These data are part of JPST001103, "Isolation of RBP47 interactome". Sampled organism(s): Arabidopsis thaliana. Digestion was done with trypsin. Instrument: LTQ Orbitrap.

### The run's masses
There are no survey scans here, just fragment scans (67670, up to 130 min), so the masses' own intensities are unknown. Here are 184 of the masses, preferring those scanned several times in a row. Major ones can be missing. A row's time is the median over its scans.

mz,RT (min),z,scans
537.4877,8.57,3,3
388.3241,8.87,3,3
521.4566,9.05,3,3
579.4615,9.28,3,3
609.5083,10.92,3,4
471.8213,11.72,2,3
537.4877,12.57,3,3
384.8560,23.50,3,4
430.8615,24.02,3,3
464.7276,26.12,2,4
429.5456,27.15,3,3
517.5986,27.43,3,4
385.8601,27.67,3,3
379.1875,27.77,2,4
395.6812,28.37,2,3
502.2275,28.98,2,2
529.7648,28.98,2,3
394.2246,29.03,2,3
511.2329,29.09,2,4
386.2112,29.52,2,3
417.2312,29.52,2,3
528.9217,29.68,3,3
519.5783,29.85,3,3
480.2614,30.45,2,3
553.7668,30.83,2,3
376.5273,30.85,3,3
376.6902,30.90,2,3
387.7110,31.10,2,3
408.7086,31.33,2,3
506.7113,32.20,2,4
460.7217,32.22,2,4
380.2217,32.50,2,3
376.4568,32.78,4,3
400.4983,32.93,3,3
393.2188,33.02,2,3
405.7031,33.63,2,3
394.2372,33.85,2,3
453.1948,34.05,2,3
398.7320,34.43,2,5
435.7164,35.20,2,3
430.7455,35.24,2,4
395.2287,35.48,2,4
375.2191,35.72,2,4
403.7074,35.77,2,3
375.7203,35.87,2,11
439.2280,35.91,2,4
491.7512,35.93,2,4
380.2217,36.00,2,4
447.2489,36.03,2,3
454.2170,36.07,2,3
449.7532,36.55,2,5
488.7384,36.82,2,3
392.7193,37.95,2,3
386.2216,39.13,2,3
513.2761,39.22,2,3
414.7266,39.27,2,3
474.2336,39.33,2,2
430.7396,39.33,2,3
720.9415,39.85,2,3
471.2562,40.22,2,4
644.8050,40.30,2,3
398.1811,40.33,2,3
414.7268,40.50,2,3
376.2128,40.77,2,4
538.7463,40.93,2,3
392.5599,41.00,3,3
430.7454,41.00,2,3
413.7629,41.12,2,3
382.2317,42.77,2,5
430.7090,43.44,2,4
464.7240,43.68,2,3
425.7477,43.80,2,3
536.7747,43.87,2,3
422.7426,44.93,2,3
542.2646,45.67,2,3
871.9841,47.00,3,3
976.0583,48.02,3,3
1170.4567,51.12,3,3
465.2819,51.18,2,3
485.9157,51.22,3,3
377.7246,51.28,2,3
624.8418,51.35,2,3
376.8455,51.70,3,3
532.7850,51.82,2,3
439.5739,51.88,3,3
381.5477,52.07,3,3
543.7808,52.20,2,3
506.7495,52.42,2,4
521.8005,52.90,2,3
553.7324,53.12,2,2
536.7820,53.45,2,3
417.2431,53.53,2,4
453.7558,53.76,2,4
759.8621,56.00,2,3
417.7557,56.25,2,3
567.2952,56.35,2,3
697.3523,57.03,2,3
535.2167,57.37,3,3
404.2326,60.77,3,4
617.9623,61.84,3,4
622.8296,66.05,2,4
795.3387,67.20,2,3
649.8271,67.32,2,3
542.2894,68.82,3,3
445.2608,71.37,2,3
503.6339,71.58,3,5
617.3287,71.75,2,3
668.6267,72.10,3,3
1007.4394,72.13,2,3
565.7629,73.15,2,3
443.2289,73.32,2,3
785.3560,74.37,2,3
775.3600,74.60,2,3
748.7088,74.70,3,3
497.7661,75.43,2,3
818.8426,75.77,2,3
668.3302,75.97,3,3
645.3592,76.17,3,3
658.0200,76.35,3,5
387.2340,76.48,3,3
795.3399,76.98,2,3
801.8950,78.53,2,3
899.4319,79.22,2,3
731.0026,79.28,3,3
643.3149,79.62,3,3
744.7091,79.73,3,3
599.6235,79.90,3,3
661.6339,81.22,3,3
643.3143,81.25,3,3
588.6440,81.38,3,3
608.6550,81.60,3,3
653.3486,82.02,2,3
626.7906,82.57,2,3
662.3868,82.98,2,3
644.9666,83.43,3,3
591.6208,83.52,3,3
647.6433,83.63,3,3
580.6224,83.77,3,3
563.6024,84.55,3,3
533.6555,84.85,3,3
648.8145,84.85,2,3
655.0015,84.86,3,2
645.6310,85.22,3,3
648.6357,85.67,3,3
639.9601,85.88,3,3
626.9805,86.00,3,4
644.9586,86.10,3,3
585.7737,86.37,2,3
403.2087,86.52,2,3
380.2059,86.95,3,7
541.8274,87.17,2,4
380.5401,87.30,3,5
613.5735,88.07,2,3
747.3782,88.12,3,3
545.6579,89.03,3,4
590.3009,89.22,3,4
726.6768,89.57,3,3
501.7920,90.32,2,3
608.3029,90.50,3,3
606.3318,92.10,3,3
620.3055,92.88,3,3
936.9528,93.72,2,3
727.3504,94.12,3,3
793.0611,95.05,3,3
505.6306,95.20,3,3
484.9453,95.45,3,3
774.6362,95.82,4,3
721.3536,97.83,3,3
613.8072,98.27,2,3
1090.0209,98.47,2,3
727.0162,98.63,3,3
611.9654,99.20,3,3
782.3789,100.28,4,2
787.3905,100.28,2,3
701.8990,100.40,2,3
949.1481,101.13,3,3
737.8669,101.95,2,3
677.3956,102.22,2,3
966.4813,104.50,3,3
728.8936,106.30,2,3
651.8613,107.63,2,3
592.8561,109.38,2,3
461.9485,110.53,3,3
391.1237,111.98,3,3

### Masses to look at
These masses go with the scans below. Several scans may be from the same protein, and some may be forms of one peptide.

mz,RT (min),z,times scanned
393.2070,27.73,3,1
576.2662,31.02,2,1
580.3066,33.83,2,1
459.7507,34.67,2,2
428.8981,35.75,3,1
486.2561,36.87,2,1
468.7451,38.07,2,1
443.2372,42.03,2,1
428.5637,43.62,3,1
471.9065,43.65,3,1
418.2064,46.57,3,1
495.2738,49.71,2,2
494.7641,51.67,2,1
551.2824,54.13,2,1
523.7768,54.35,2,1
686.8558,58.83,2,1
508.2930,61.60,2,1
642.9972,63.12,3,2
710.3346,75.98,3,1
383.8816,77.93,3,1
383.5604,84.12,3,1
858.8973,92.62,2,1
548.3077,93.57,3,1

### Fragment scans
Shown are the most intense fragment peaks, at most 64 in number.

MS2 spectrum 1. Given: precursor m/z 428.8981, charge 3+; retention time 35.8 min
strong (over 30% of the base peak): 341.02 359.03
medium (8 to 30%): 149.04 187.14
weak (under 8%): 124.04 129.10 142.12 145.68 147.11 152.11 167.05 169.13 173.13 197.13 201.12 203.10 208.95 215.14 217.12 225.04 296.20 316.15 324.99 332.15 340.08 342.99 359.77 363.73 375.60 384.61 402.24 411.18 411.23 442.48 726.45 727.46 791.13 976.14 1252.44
Fragment assignments: b(3)+ at 316.15; a(2)+ at 173.13; y(7)+ at 726.45; y(1)-H2O+ at 129.10; y(4)+ at 402.24; b(2)+ at 201.12; y(1)+ at 147.11; y(2)-NH3+ at 217.12; y(7)++ at 363.73
Putative peptide: ISDENPVKPASK
Assignment confidence: probable

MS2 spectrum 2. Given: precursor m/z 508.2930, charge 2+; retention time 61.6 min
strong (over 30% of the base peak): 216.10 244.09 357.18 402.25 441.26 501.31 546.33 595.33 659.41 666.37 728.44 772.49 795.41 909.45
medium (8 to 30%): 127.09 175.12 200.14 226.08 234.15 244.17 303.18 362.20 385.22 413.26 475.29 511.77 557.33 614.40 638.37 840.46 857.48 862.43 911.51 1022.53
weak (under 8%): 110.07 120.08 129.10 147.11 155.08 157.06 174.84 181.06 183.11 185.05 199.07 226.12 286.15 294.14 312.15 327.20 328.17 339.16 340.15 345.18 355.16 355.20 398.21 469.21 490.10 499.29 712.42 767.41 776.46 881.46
Fragment assignments: y(6)+ at 659.41; y(7)+ at 772.49; y(5)+ at 546.33; a(2)+ at 216.10; b(2)+ at 244.09; b(3)+ at 357.18; b(2)-H2O+ at 226.08; y(4)+ at 475.29; y(3)+ at 362.20; y(2)+ at 234.15; b(3)-NH3+ at 340.15; y(3)-NH3+ at 345.18; b(3)-H2O+ at 339.16; y(1)-H2O+ at 129.10; prec-H2O++ at 499.29; y(1)+ at 147.11
Putative peptide: NELLALQSK
Assignment confidence: secure
Likely interfering peptide: RGNLPGAENLVVQR (3+), giving y(1)+ at 175.12; y(2)+ at 303.18; b(3)+ at 328.17; y(3)+ at 402.25; b(4)+ at 441.26; y(4)+ at 501.31; b(6)+ at 595.33; y(5)+ at 614.40; b(7)+ at 666.37; y(6)+ at 728.44; b(8)+ at 795.41; y(7)+ at 857.48; b(9)+ at 909.45; b(10)+ at 1022.53

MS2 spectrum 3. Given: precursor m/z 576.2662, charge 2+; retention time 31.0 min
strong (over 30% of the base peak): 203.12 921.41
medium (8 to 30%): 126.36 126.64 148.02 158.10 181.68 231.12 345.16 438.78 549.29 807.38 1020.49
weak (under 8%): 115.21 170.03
Fragment assignments: y(8)+ at 921.41; a(2)+ at 203.12; y(9)+ at 1020.49; y(7)+ at 807.38; b(2)+ at 231.12; y(5)+ at 549.29; b(3)+ at 345.16
Putative peptide: MVNEETETAK
Assignment confidence: probable

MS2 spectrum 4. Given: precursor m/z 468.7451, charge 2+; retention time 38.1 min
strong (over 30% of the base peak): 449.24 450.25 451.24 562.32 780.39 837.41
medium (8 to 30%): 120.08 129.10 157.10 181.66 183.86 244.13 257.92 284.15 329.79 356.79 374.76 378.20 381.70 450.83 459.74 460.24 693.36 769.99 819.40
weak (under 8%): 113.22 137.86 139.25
Fragment assignments: y(9)+ at 837.41; y(6)+ at 562.32; y(5)+ at 449.24; y(8)+ at 780.39; y(4)+ at 378.20; a(2)+ at 129.10; y(9)-H2O+ at 819.40; y(7)+ at 693.36; b(2)+ at 157.10; prec-H2O++ at 459.74; y(8)-H2O++ at 381.70; b(3)+ at 244.13
Putative peptide: VGSMLASGSK
Assignment confidence: secure

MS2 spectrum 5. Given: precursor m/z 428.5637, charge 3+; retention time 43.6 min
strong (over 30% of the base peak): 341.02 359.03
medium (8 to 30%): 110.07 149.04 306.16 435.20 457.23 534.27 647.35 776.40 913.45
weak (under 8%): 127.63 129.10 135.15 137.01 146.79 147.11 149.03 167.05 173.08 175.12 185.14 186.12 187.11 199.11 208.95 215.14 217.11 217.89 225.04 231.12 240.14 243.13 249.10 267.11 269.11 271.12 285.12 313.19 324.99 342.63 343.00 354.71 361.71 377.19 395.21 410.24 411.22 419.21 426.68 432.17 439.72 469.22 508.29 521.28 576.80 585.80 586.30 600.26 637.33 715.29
Fragment assignments: y(7)++ at 457.23; y(6)+ at 776.40; y(2)+ at 306.16; y(4)+ at 534.27; y(7)+ at 913.45; y(5)+ at 647.35; y(3)+ at 435.20; immonium H at 110.07; y(9)-H2O++ at 576.80; b(5)+ at 637.33; y(9)++ 13C at 586.30; y(1)+ at 175.12; y(9)++ at 585.80; a(2)+ at 215.14; y(8)++ at 521.28; b(2)+ at 243.13; b(4)+ at 508.29
Putative peptide: IEKHELVEMR
Assignment confidence: secure
Likely interfering peptide: HMYHDMYMR (3+), giving b(2)+ at 269.11; b(3)+ at 432.17; y(3)+ at 469.22; y(4)+ at 600.26; y(5)+ at 715.29

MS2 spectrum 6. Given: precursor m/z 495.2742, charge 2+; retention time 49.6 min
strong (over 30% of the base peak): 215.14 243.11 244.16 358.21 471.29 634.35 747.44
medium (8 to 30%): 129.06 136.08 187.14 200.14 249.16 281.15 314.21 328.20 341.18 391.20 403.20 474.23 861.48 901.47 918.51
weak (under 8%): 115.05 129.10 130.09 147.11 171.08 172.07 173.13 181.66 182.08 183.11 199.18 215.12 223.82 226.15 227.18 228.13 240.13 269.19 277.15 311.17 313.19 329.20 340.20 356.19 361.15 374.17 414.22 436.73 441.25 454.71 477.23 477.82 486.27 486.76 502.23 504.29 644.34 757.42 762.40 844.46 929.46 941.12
Fragment assignments: y(5)+ at 634.35; y(2)+ at 244.16; y(4)+ at 471.29; b(3)+ at 243.11; y(6)+ at 747.44; y(3)+ at 358.21; y(8)-NH3+ at 901.47; int. NL-CO at 200.14; a(4)+ at 328.20; y(3)-NH3+ at 341.18; y(8)+ at 918.51; y(7)+ at 861.48; int. LY-CO at 249.16; immonium Y at 136.08; b(2)+ at 129.06; int. NLY at 391.20; y(2)-H2O+ at 226.15; b(4)+ at 356.19; prec-NH3++ at 486.76; int. LY at 277.15; y(1)+ at 147.11; y(1)-H2O+ at 129.10; int. NL at 228.13; y(7)-NH3+ at 844.46; int. GN at 172.07; a(3)+ at 215.12; prec-H2O++ at 486.27; b(5)-NH3+ at 502.23; y(1)-NH3+ at 130.09; y(3)-H2O+ at 340.20
Putative peptide: AGNLYINPK
Assignment confidence: secure

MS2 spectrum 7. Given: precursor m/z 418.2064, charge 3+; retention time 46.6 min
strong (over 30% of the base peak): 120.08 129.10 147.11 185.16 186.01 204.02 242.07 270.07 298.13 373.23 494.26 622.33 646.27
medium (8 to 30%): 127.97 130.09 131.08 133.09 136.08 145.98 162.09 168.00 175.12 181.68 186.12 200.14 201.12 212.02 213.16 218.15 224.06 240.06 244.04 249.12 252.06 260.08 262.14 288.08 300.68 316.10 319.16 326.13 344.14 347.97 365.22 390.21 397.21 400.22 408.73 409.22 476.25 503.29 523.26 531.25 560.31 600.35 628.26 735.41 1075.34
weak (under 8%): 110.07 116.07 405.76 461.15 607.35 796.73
Fragment assignments: y(1)-H2O+ at 129.10; immonium F at 120.08; y(1)+ at 147.11; y(4)+ at 494.26; b(6)+ at 646.27; y(3)+ at 365.22; y(2)+ at 218.15; y(4)-H2O+ at 476.25; y(1)-NH3+ at 130.09; b(2)+ at 186.12; b(6)-H2O+ at 628.26; y(2)-H2O+ at 200.14; b(5)+ at 531.25; y(2)-NH3+ at 201.12; y(5)+ at 607.35
Putative peptide: GKTEDDIEFAK
Assignment confidence: secure

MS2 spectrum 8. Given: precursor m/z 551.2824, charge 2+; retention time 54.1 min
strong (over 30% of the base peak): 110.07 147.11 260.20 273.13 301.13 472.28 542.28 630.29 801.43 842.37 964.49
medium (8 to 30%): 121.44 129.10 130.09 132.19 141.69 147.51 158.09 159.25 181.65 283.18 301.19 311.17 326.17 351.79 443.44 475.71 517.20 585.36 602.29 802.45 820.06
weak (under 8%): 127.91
Fragment assignments: y(2)+ at 260.20; b(2)+ at 301.13; y(7)+ at 801.43; b(7)+ at 842.37; a(2)+ at 273.13; immonium H at 110.07; y(4)+ at 472.28; y(8)+ at 964.49; b(5)+ at 630.29; y(1)+ at 147.11; prec-H2O++ at 542.28; y(1)-H2O+ at 129.10; b(4)+ at 517.20; y(5)+ at 585.36; a(5)+ at 602.29; y(1)-NH3+ at 130.09; int. LPD at 326.17
Putative peptide: HYSELPDIK
Assignment confidence: secure

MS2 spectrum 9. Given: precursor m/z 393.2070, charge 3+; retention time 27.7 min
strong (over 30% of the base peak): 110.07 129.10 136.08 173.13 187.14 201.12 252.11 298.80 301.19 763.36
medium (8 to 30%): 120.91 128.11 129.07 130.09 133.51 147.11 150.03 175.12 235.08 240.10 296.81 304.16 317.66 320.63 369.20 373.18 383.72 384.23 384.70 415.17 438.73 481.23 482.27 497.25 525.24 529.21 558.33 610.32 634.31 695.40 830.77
Fragment assignments: a(2)+ at 173.13; y(6)+ at 763.36; b(2)+ at 201.12; immonium H at 110.07; y(5)+ at 634.31; y(1)+ at 175.12; y(5)++ at 317.66; y(4)+ at 497.25; y(6)-H2O++ at 373.18; y(7)++ at 438.73; y(3)+ at 369.20
Putative peptide: TVTIEHQGHR
Assignment confidence: secure

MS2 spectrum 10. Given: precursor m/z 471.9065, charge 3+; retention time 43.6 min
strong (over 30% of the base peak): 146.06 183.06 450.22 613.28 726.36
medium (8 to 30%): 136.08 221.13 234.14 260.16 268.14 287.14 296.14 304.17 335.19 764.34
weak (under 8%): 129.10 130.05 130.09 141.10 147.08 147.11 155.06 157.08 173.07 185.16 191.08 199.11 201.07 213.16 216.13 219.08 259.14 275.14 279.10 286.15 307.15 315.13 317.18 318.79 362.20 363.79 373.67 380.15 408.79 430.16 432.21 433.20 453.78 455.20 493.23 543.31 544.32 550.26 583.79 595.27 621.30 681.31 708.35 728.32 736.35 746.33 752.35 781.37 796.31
Fragment assignments: immonium Y at 136.08; y(1)-H2O+ at 129.10; y(1)+ at 147.11; y(7)+ at 708.35; y(5)+ at 550.26; y(1)-NH3+ at 130.09; b(2)+ at 216.13; b(5)+ at 543.31; y(6)+ at 621.30; b(2)-NH3+ at 199.11; y(3)+ at 362.20; y(4)+ at 493.23
Putative peptide: SKVEVYSAGMSQK
Assignment confidence: probable

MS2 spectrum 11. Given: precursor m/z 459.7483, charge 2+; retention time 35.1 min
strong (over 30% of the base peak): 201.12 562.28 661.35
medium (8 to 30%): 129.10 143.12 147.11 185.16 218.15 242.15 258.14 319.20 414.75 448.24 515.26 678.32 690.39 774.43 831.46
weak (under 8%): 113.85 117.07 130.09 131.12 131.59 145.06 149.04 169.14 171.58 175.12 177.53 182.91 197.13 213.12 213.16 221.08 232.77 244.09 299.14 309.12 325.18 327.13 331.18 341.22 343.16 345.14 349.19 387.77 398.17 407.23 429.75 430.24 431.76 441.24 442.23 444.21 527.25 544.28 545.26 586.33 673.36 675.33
Fragment assignments: y(6)+ at 661.35; y(5)+ at 562.28; y(2)-NH3+ at 201.12; y(1)-H2O+ at 129.10; b(3)+ at 258.14; y(7)+ at 774.43; y(3)+ at 319.20; int. LV-CO at 185.16; y(2)+ at 218.15; y(8)+ at 831.46; y(1)+ at 147.11; y(4)+ at 448.24; y(6)++ at 331.18; y(5)-NH3+ at 545.26; b(2)+ at 145.06; int. VNE at 343.16; y(1)-NH3+ at 130.09; int. LV at 213.16; a(2)+ at 117.07; int. NET-H2O at 327.13; int. VNET at 444.21; int. NET at 345.14
Putative peptide: SGLVNETAK
Assignment confidence: secure

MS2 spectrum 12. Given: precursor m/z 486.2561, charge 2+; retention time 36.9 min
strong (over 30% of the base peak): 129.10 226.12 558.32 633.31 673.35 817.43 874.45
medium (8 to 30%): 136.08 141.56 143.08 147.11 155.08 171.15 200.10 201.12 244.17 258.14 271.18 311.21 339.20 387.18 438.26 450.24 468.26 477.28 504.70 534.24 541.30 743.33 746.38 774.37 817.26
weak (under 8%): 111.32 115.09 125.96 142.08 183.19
Fragment assignments: y(8)+ at 874.45; b(3)+ at 226.12; y(5)+ at 633.31; y(1)-H2O+ at 129.10; y(7)+ at 817.43; b(2)+ at 155.08; a(4)+ at 311.21; y(4)+ at 534.24; y(2)-H2O+ at 258.14; y(3)-H2O+ at 387.18; y(6)+ at 746.38; y(1)+ at 147.11; b(4)+ at 339.20
Putative peptide: PGAIVEEEK
Assignment confidence: secure

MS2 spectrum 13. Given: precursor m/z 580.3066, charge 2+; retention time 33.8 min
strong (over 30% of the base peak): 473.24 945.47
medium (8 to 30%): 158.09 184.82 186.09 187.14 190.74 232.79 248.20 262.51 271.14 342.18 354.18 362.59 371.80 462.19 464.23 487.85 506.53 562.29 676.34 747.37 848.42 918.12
Fragment assignments: y(9)++ at 473.24; y(9)+ at 945.47; y(7)+ at 747.37; int. AN at 186.09; y(8)+ at 848.42; y(5)+ at 562.29; a(2)+ at 187.14; y(6)+ at 676.34; y(9)-H2O++ at 464.23; y(1)-NH3+ at 158.09
Putative peptide: LTPTANTTANR
Assignment confidence: secure

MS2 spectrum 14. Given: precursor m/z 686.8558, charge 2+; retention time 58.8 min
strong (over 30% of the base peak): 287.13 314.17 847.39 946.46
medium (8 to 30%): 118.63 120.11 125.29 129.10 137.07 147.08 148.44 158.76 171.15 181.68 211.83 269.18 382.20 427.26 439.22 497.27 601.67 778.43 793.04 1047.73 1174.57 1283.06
Fragment assignments: y(8)+ at 847.39; b(3)+ at 314.17; y(9)+ at 946.46; y(11)+ at 1174.57; a(2)+ at 171.15; b(4)+ at 427.26
Putative peptide: VVDIVGNEDAVSR
Assignment confidence: probable

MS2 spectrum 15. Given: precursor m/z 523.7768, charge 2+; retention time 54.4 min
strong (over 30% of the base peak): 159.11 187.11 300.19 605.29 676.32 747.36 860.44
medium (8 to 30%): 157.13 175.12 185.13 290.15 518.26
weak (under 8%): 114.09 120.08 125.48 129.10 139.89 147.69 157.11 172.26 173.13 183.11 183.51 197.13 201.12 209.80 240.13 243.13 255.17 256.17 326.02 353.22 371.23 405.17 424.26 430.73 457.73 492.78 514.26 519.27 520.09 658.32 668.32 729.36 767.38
Fragment assignments: y(7)+ at 747.36; y(6)+ at 676.32; a(2)+ at 159.11; y(8)+ at 860.44; y(5)+ at 605.29; b(2)+ at 187.11; b(3)+ at 300.19; y(2)+ at 290.15; y(1)+ at 175.12; int. LA-CO at 157.13; int. LA at 185.13; y(4)+ at 518.26; y(3)+ at 405.17; int. LAA at 256.17; b(4)+ at 371.23; b(4)-H2O+ at 353.22; int. SI-CO at 173.13; y(6)-H2O+ at 658.32; int. SI at 201.12; b(5)-H2O+ at 424.26; y(8)++ at 430.73; int. SI-H2O at 183.11; y(1)-H2O+ at 157.11
Putative peptide: SVLAASIDDR
Assignment confidence: secure

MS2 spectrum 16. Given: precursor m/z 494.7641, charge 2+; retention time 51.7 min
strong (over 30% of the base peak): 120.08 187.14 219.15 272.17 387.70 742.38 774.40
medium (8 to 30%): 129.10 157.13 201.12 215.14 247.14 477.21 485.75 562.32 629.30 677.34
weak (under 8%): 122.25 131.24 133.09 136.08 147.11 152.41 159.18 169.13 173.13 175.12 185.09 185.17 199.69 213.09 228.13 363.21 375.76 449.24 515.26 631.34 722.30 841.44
Fragment assignments: y(2)+ at 272.17; y(6)+ at 742.38; a(2)+ at 219.15; immonium F at 120.08; y(5)+ at 629.30; b(2)+ at 247.14; int. DP at 213.09; int. DP-CO at 185.09; y(1)+ at 175.12; int. LN at 228.13; y(4)+ at 515.26
Putative peptide: FVLNQDPR
Assignment confidence: secure
Likely interfering peptide: TLPDLSGTGK (2+), giving y(1)+ at 147.11; b(2)+ at 215.14; y(5)+ at 449.24; y(6)+ at 562.32; y(7)+ at 677.34; y(8)+ at 774.40

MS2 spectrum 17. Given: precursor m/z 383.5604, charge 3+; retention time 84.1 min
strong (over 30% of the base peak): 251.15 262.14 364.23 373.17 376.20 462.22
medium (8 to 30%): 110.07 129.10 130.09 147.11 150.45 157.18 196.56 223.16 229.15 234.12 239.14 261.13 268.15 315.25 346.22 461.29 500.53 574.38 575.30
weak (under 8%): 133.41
Fragment assignments: b(3)+ at 364.23; b(2)+ at 251.15; y(2)+ at 262.14; y(4)+ at 462.22; y(3)-H2O+ at 373.17; y(5)+ at 575.30; b(5)+ at 574.38; b(4)+ at 461.29; y(1)-NH3+ at 130.09; b(3)-H2O+ at 346.22; immonium H at 110.07; y(1)-H2O+ at 129.10; a(2)+ at 223.16; y(1)+ at 147.11
Putative peptide: LHLPLLAEDK
Assignment confidence: secure

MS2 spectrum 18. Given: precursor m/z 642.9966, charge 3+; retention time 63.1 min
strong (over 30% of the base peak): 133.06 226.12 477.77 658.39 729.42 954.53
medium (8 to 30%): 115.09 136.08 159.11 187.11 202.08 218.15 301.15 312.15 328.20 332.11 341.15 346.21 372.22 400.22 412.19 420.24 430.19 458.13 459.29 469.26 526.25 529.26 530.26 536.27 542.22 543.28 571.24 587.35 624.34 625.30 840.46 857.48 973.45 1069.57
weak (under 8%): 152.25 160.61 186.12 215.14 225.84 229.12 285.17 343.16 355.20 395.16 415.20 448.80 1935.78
Fragment assignments: y(9)++ at 477.77; y(7)+ at 729.42; y(6)+ at 658.39; y(9)+ at 954.53; int. PQ at 226.12; y(9)-NH3++ at 469.26; b(3)+ at 301.15; b(5)+ at 529.26; int. SED at 332.11; y(4)+ at 459.29; y(8)+ at 857.48; y(5)+ at 587.35; y(8)-NH3+ at 840.46; a(4)+ at 372.22; y(3)+ at 346.21; y(10)+ at 1069.57; int. SNVE at 430.19; int. SN at 202.08; b(9)+ at 973.45; b(4)+ at 400.22; int. DPQ at 341.15; y(2)+ at 218.15; y(3)-H2O+ at 328.20; b(6)-H2O+ at 624.34; a(2)+ at 159.11; int. DPQA at 412.19; b(2)+ at 187.11; int. NVE at 343.16; int. VE at 229.12
Putative peptide: VSNVELSEDPQAAQLQAK
Assignment confidence: secure

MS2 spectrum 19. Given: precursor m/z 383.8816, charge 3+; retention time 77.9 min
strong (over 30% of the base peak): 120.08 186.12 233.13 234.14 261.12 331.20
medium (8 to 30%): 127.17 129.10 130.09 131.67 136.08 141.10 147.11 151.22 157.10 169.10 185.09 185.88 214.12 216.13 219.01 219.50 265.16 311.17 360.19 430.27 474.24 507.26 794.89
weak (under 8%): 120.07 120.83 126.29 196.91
Fragment assignments: y(3)+ at 331.20; immonium F at 120.08; int. PY-CO at 233.13; int. PY at 261.12; a(2)+ at 186.12; y(2)+ at 234.14; int. VPY at 360.19; y(1)+ at 147.11; y(2)-H2O+ at 216.13; int. PYVF at 507.26; b(4)+ at 474.24; b(3)+ at 311.17; immonium Y at 136.08; b(2)+ at 214.12; y(3)-H2O++ at 157.10; y(4)+ at 430.27; y(1)-H2O+ at 129.10; int. PS at 185.09; y(1)-NH3+ at 130.09
Putative peptide: NVPYVFVPSK
Assignment confidence: secure

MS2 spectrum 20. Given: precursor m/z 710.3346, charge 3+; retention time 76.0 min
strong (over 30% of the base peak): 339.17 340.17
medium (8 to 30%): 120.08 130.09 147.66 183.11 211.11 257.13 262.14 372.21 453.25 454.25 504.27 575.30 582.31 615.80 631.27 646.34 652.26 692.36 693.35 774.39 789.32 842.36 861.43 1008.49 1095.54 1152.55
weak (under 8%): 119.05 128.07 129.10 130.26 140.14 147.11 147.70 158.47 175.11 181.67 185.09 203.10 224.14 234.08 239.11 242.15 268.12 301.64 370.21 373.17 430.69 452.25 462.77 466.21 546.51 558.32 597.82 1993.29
Fragment assignments: y(11)+ at 1152.55; y(8)+ at 861.43; immonium F at 120.08; y(6)+ at 646.34; y(9)+ at 1008.49; y(4)+ at 504.27; b(8)-H2O+ at 789.32; y(5)+ at 575.30; y(7)+ at 774.39; y(10)+ at 1095.54; y(1)-NH3+ at 130.09; y(2)+ at 262.14; y(1)-H2O+ at 129.10; y(1)+ at 147.11; y(3)-H2O+ at 373.17; b(2)-H2O+ at 185.09; b(2)+ at 203.10; a(2)+ at 175.11
Putative peptide: TTESETGTAVGSFSQAALEDK
Assignment confidence: secure

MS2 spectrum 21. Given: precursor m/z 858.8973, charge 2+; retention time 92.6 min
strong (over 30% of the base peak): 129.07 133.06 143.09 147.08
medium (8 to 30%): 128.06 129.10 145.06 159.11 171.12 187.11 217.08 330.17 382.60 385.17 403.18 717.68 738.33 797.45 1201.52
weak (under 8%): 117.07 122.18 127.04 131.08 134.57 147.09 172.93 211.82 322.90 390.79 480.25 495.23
Fragment assignments: no assignments
Putative peptide: unidentified

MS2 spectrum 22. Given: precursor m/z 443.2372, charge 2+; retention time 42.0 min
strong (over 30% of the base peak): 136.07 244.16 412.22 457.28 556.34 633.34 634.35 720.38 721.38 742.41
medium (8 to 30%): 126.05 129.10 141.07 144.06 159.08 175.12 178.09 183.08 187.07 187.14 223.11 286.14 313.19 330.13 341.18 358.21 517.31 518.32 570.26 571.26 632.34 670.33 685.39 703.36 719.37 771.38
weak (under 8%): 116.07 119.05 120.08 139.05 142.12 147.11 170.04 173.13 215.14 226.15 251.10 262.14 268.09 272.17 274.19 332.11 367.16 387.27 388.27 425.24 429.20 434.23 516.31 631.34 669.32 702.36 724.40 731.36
Fragment assignments: y(2)+ at 244.16; y(5)+ at 556.34; y(4)+ at 457.28; y(7)+ at 742.41; y(3)+ at 358.21; b(2)-H2O+ at 183.08; b(3)+ at 330.13; y(3)-NH3+ at 341.18; y(6)+ at 685.39; y(1)-H2O+ at 129.10; b(1)+ at 144.06; int. GEV at 286.14; int. VVN at 313.19; prec-H2O++ at 434.23; y(2)-H2O+ at 226.15; a(1)+ at 116.07; y(1)+ at 147.11; b(4)+ at 429.20; y(7)-H2O+ at 724.40
Putative peptide: [+42.0106]-TGEVVNPK
Assignment confidence: secure

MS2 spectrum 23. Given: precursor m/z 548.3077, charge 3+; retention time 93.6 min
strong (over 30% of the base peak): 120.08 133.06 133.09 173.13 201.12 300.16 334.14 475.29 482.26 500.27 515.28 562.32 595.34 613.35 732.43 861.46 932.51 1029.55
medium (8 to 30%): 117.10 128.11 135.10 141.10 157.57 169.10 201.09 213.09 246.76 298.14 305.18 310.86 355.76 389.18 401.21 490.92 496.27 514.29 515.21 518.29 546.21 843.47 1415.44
Fragment assignments: no assignments
Putative peptide: no reliable match

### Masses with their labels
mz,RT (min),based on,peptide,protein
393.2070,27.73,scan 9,TVTIEHQGHR,Small-subunit processome Utp12 domain-containing protein (A0A654FBA3)
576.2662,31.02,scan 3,MVNEETETAK,CHLD
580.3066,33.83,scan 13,LTPTANTTANR,THO2
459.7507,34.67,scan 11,SGLVNETAK,GEBPL
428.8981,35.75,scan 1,ISDENPVKPASK,THO2
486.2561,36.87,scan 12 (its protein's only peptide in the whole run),PGAIVEEEK,At1g33040 (rests on one peptide)
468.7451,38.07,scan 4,VGSMLASGSK,Small-subunit processome Utp12 domain-containing protein (A0A654FBA3)
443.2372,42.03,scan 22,[+42.0106]-TGEVVNPK,Ribosomal protein L7Ae/L30e/S12e/Gadd45 family protein (F4K455)
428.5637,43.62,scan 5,IEKHELVEMR,CHC1 (or a close relative)
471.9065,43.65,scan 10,SKVEVYSAGMSQK,Pre-mRNA-splicing factor (B3H6J5)
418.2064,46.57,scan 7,GKTEDDIEFAK,GEBPL
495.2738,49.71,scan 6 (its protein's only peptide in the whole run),AGNLYINPK,hypothetical protein (A0A7G2DYW4) (rests on one peptide)
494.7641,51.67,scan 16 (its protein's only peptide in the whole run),FVLNQDPR,hypothetical protein (A0A178VLX5) (rests on one peptide)
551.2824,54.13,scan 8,HYSELPDIK,CHC1 (or a close relative)
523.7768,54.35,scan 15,SVLAASIDDR,Transducin/WD40 repeat-like superfamily protein (A0A1P8AW47)
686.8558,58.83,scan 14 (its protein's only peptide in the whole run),VVDIVGNEDAVSR,RFC2 (rests on one peptide)
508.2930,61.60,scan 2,NELLALQSK,RRP7
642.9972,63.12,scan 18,VSNVELSEDPQAAQLQAK,RRP7
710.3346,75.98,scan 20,TTESETGTAVGSFSQAALEDK,RRP7
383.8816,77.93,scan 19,NVPYVFVPSK,Ribosomal protein L7Ae/L30e/S12e/Gadd45 family protein (F4K455)
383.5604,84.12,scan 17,LHLPLLAEDK,Ribosomal protein L7Ae/L30e/S12e/Gadd45 family protein (F4K455)
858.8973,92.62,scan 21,unknown,-
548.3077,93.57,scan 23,unknown,-

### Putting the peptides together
- Scans 1 and 13: 2 peptides of THO complex subunit 2 (THO2, F4IAT2). These scans cover residues 423-433 and 1325-1336 of its 1823 residues.
- Scans 2, 18 and 20: 3 peptides of Ribosomal RNA-processing 7 protein (RRP7, A0A1P8BGF0). These scans cover residues 49-66, 252-272 and 297-305 of its 325 residues.
- Scans 4 and 9: 2 peptides of Small-subunit processome Utp12 domain-containing protein (At3g21540, A0A654FBA3). These scans cover residues 117-126 and 397-406 of its 955 residues.
- Scans 5 and 8: 2 peptides of Clathrin heavy chain 1 (CHC1, Q0WNJ6). These scans cover residues 643-651 and 1513-1522 of its 1705 residues. Each could also come from a close relative.
- Scans 7 and 11: 2 peptides of GLABROUS1 enhancer-binding protein-like (GEBPL, Q9SB42). These scans cover residues 213-223 and 352-360 of its 368 residues.
- Scans 17, 19 and 22: 3 peptides of Ribosomal protein L7Ae/L30e/S12e/Gadd45 family protein (At5g20160, F4K455). These scans cover residues 2-9 and 99-118 of its 160 residues.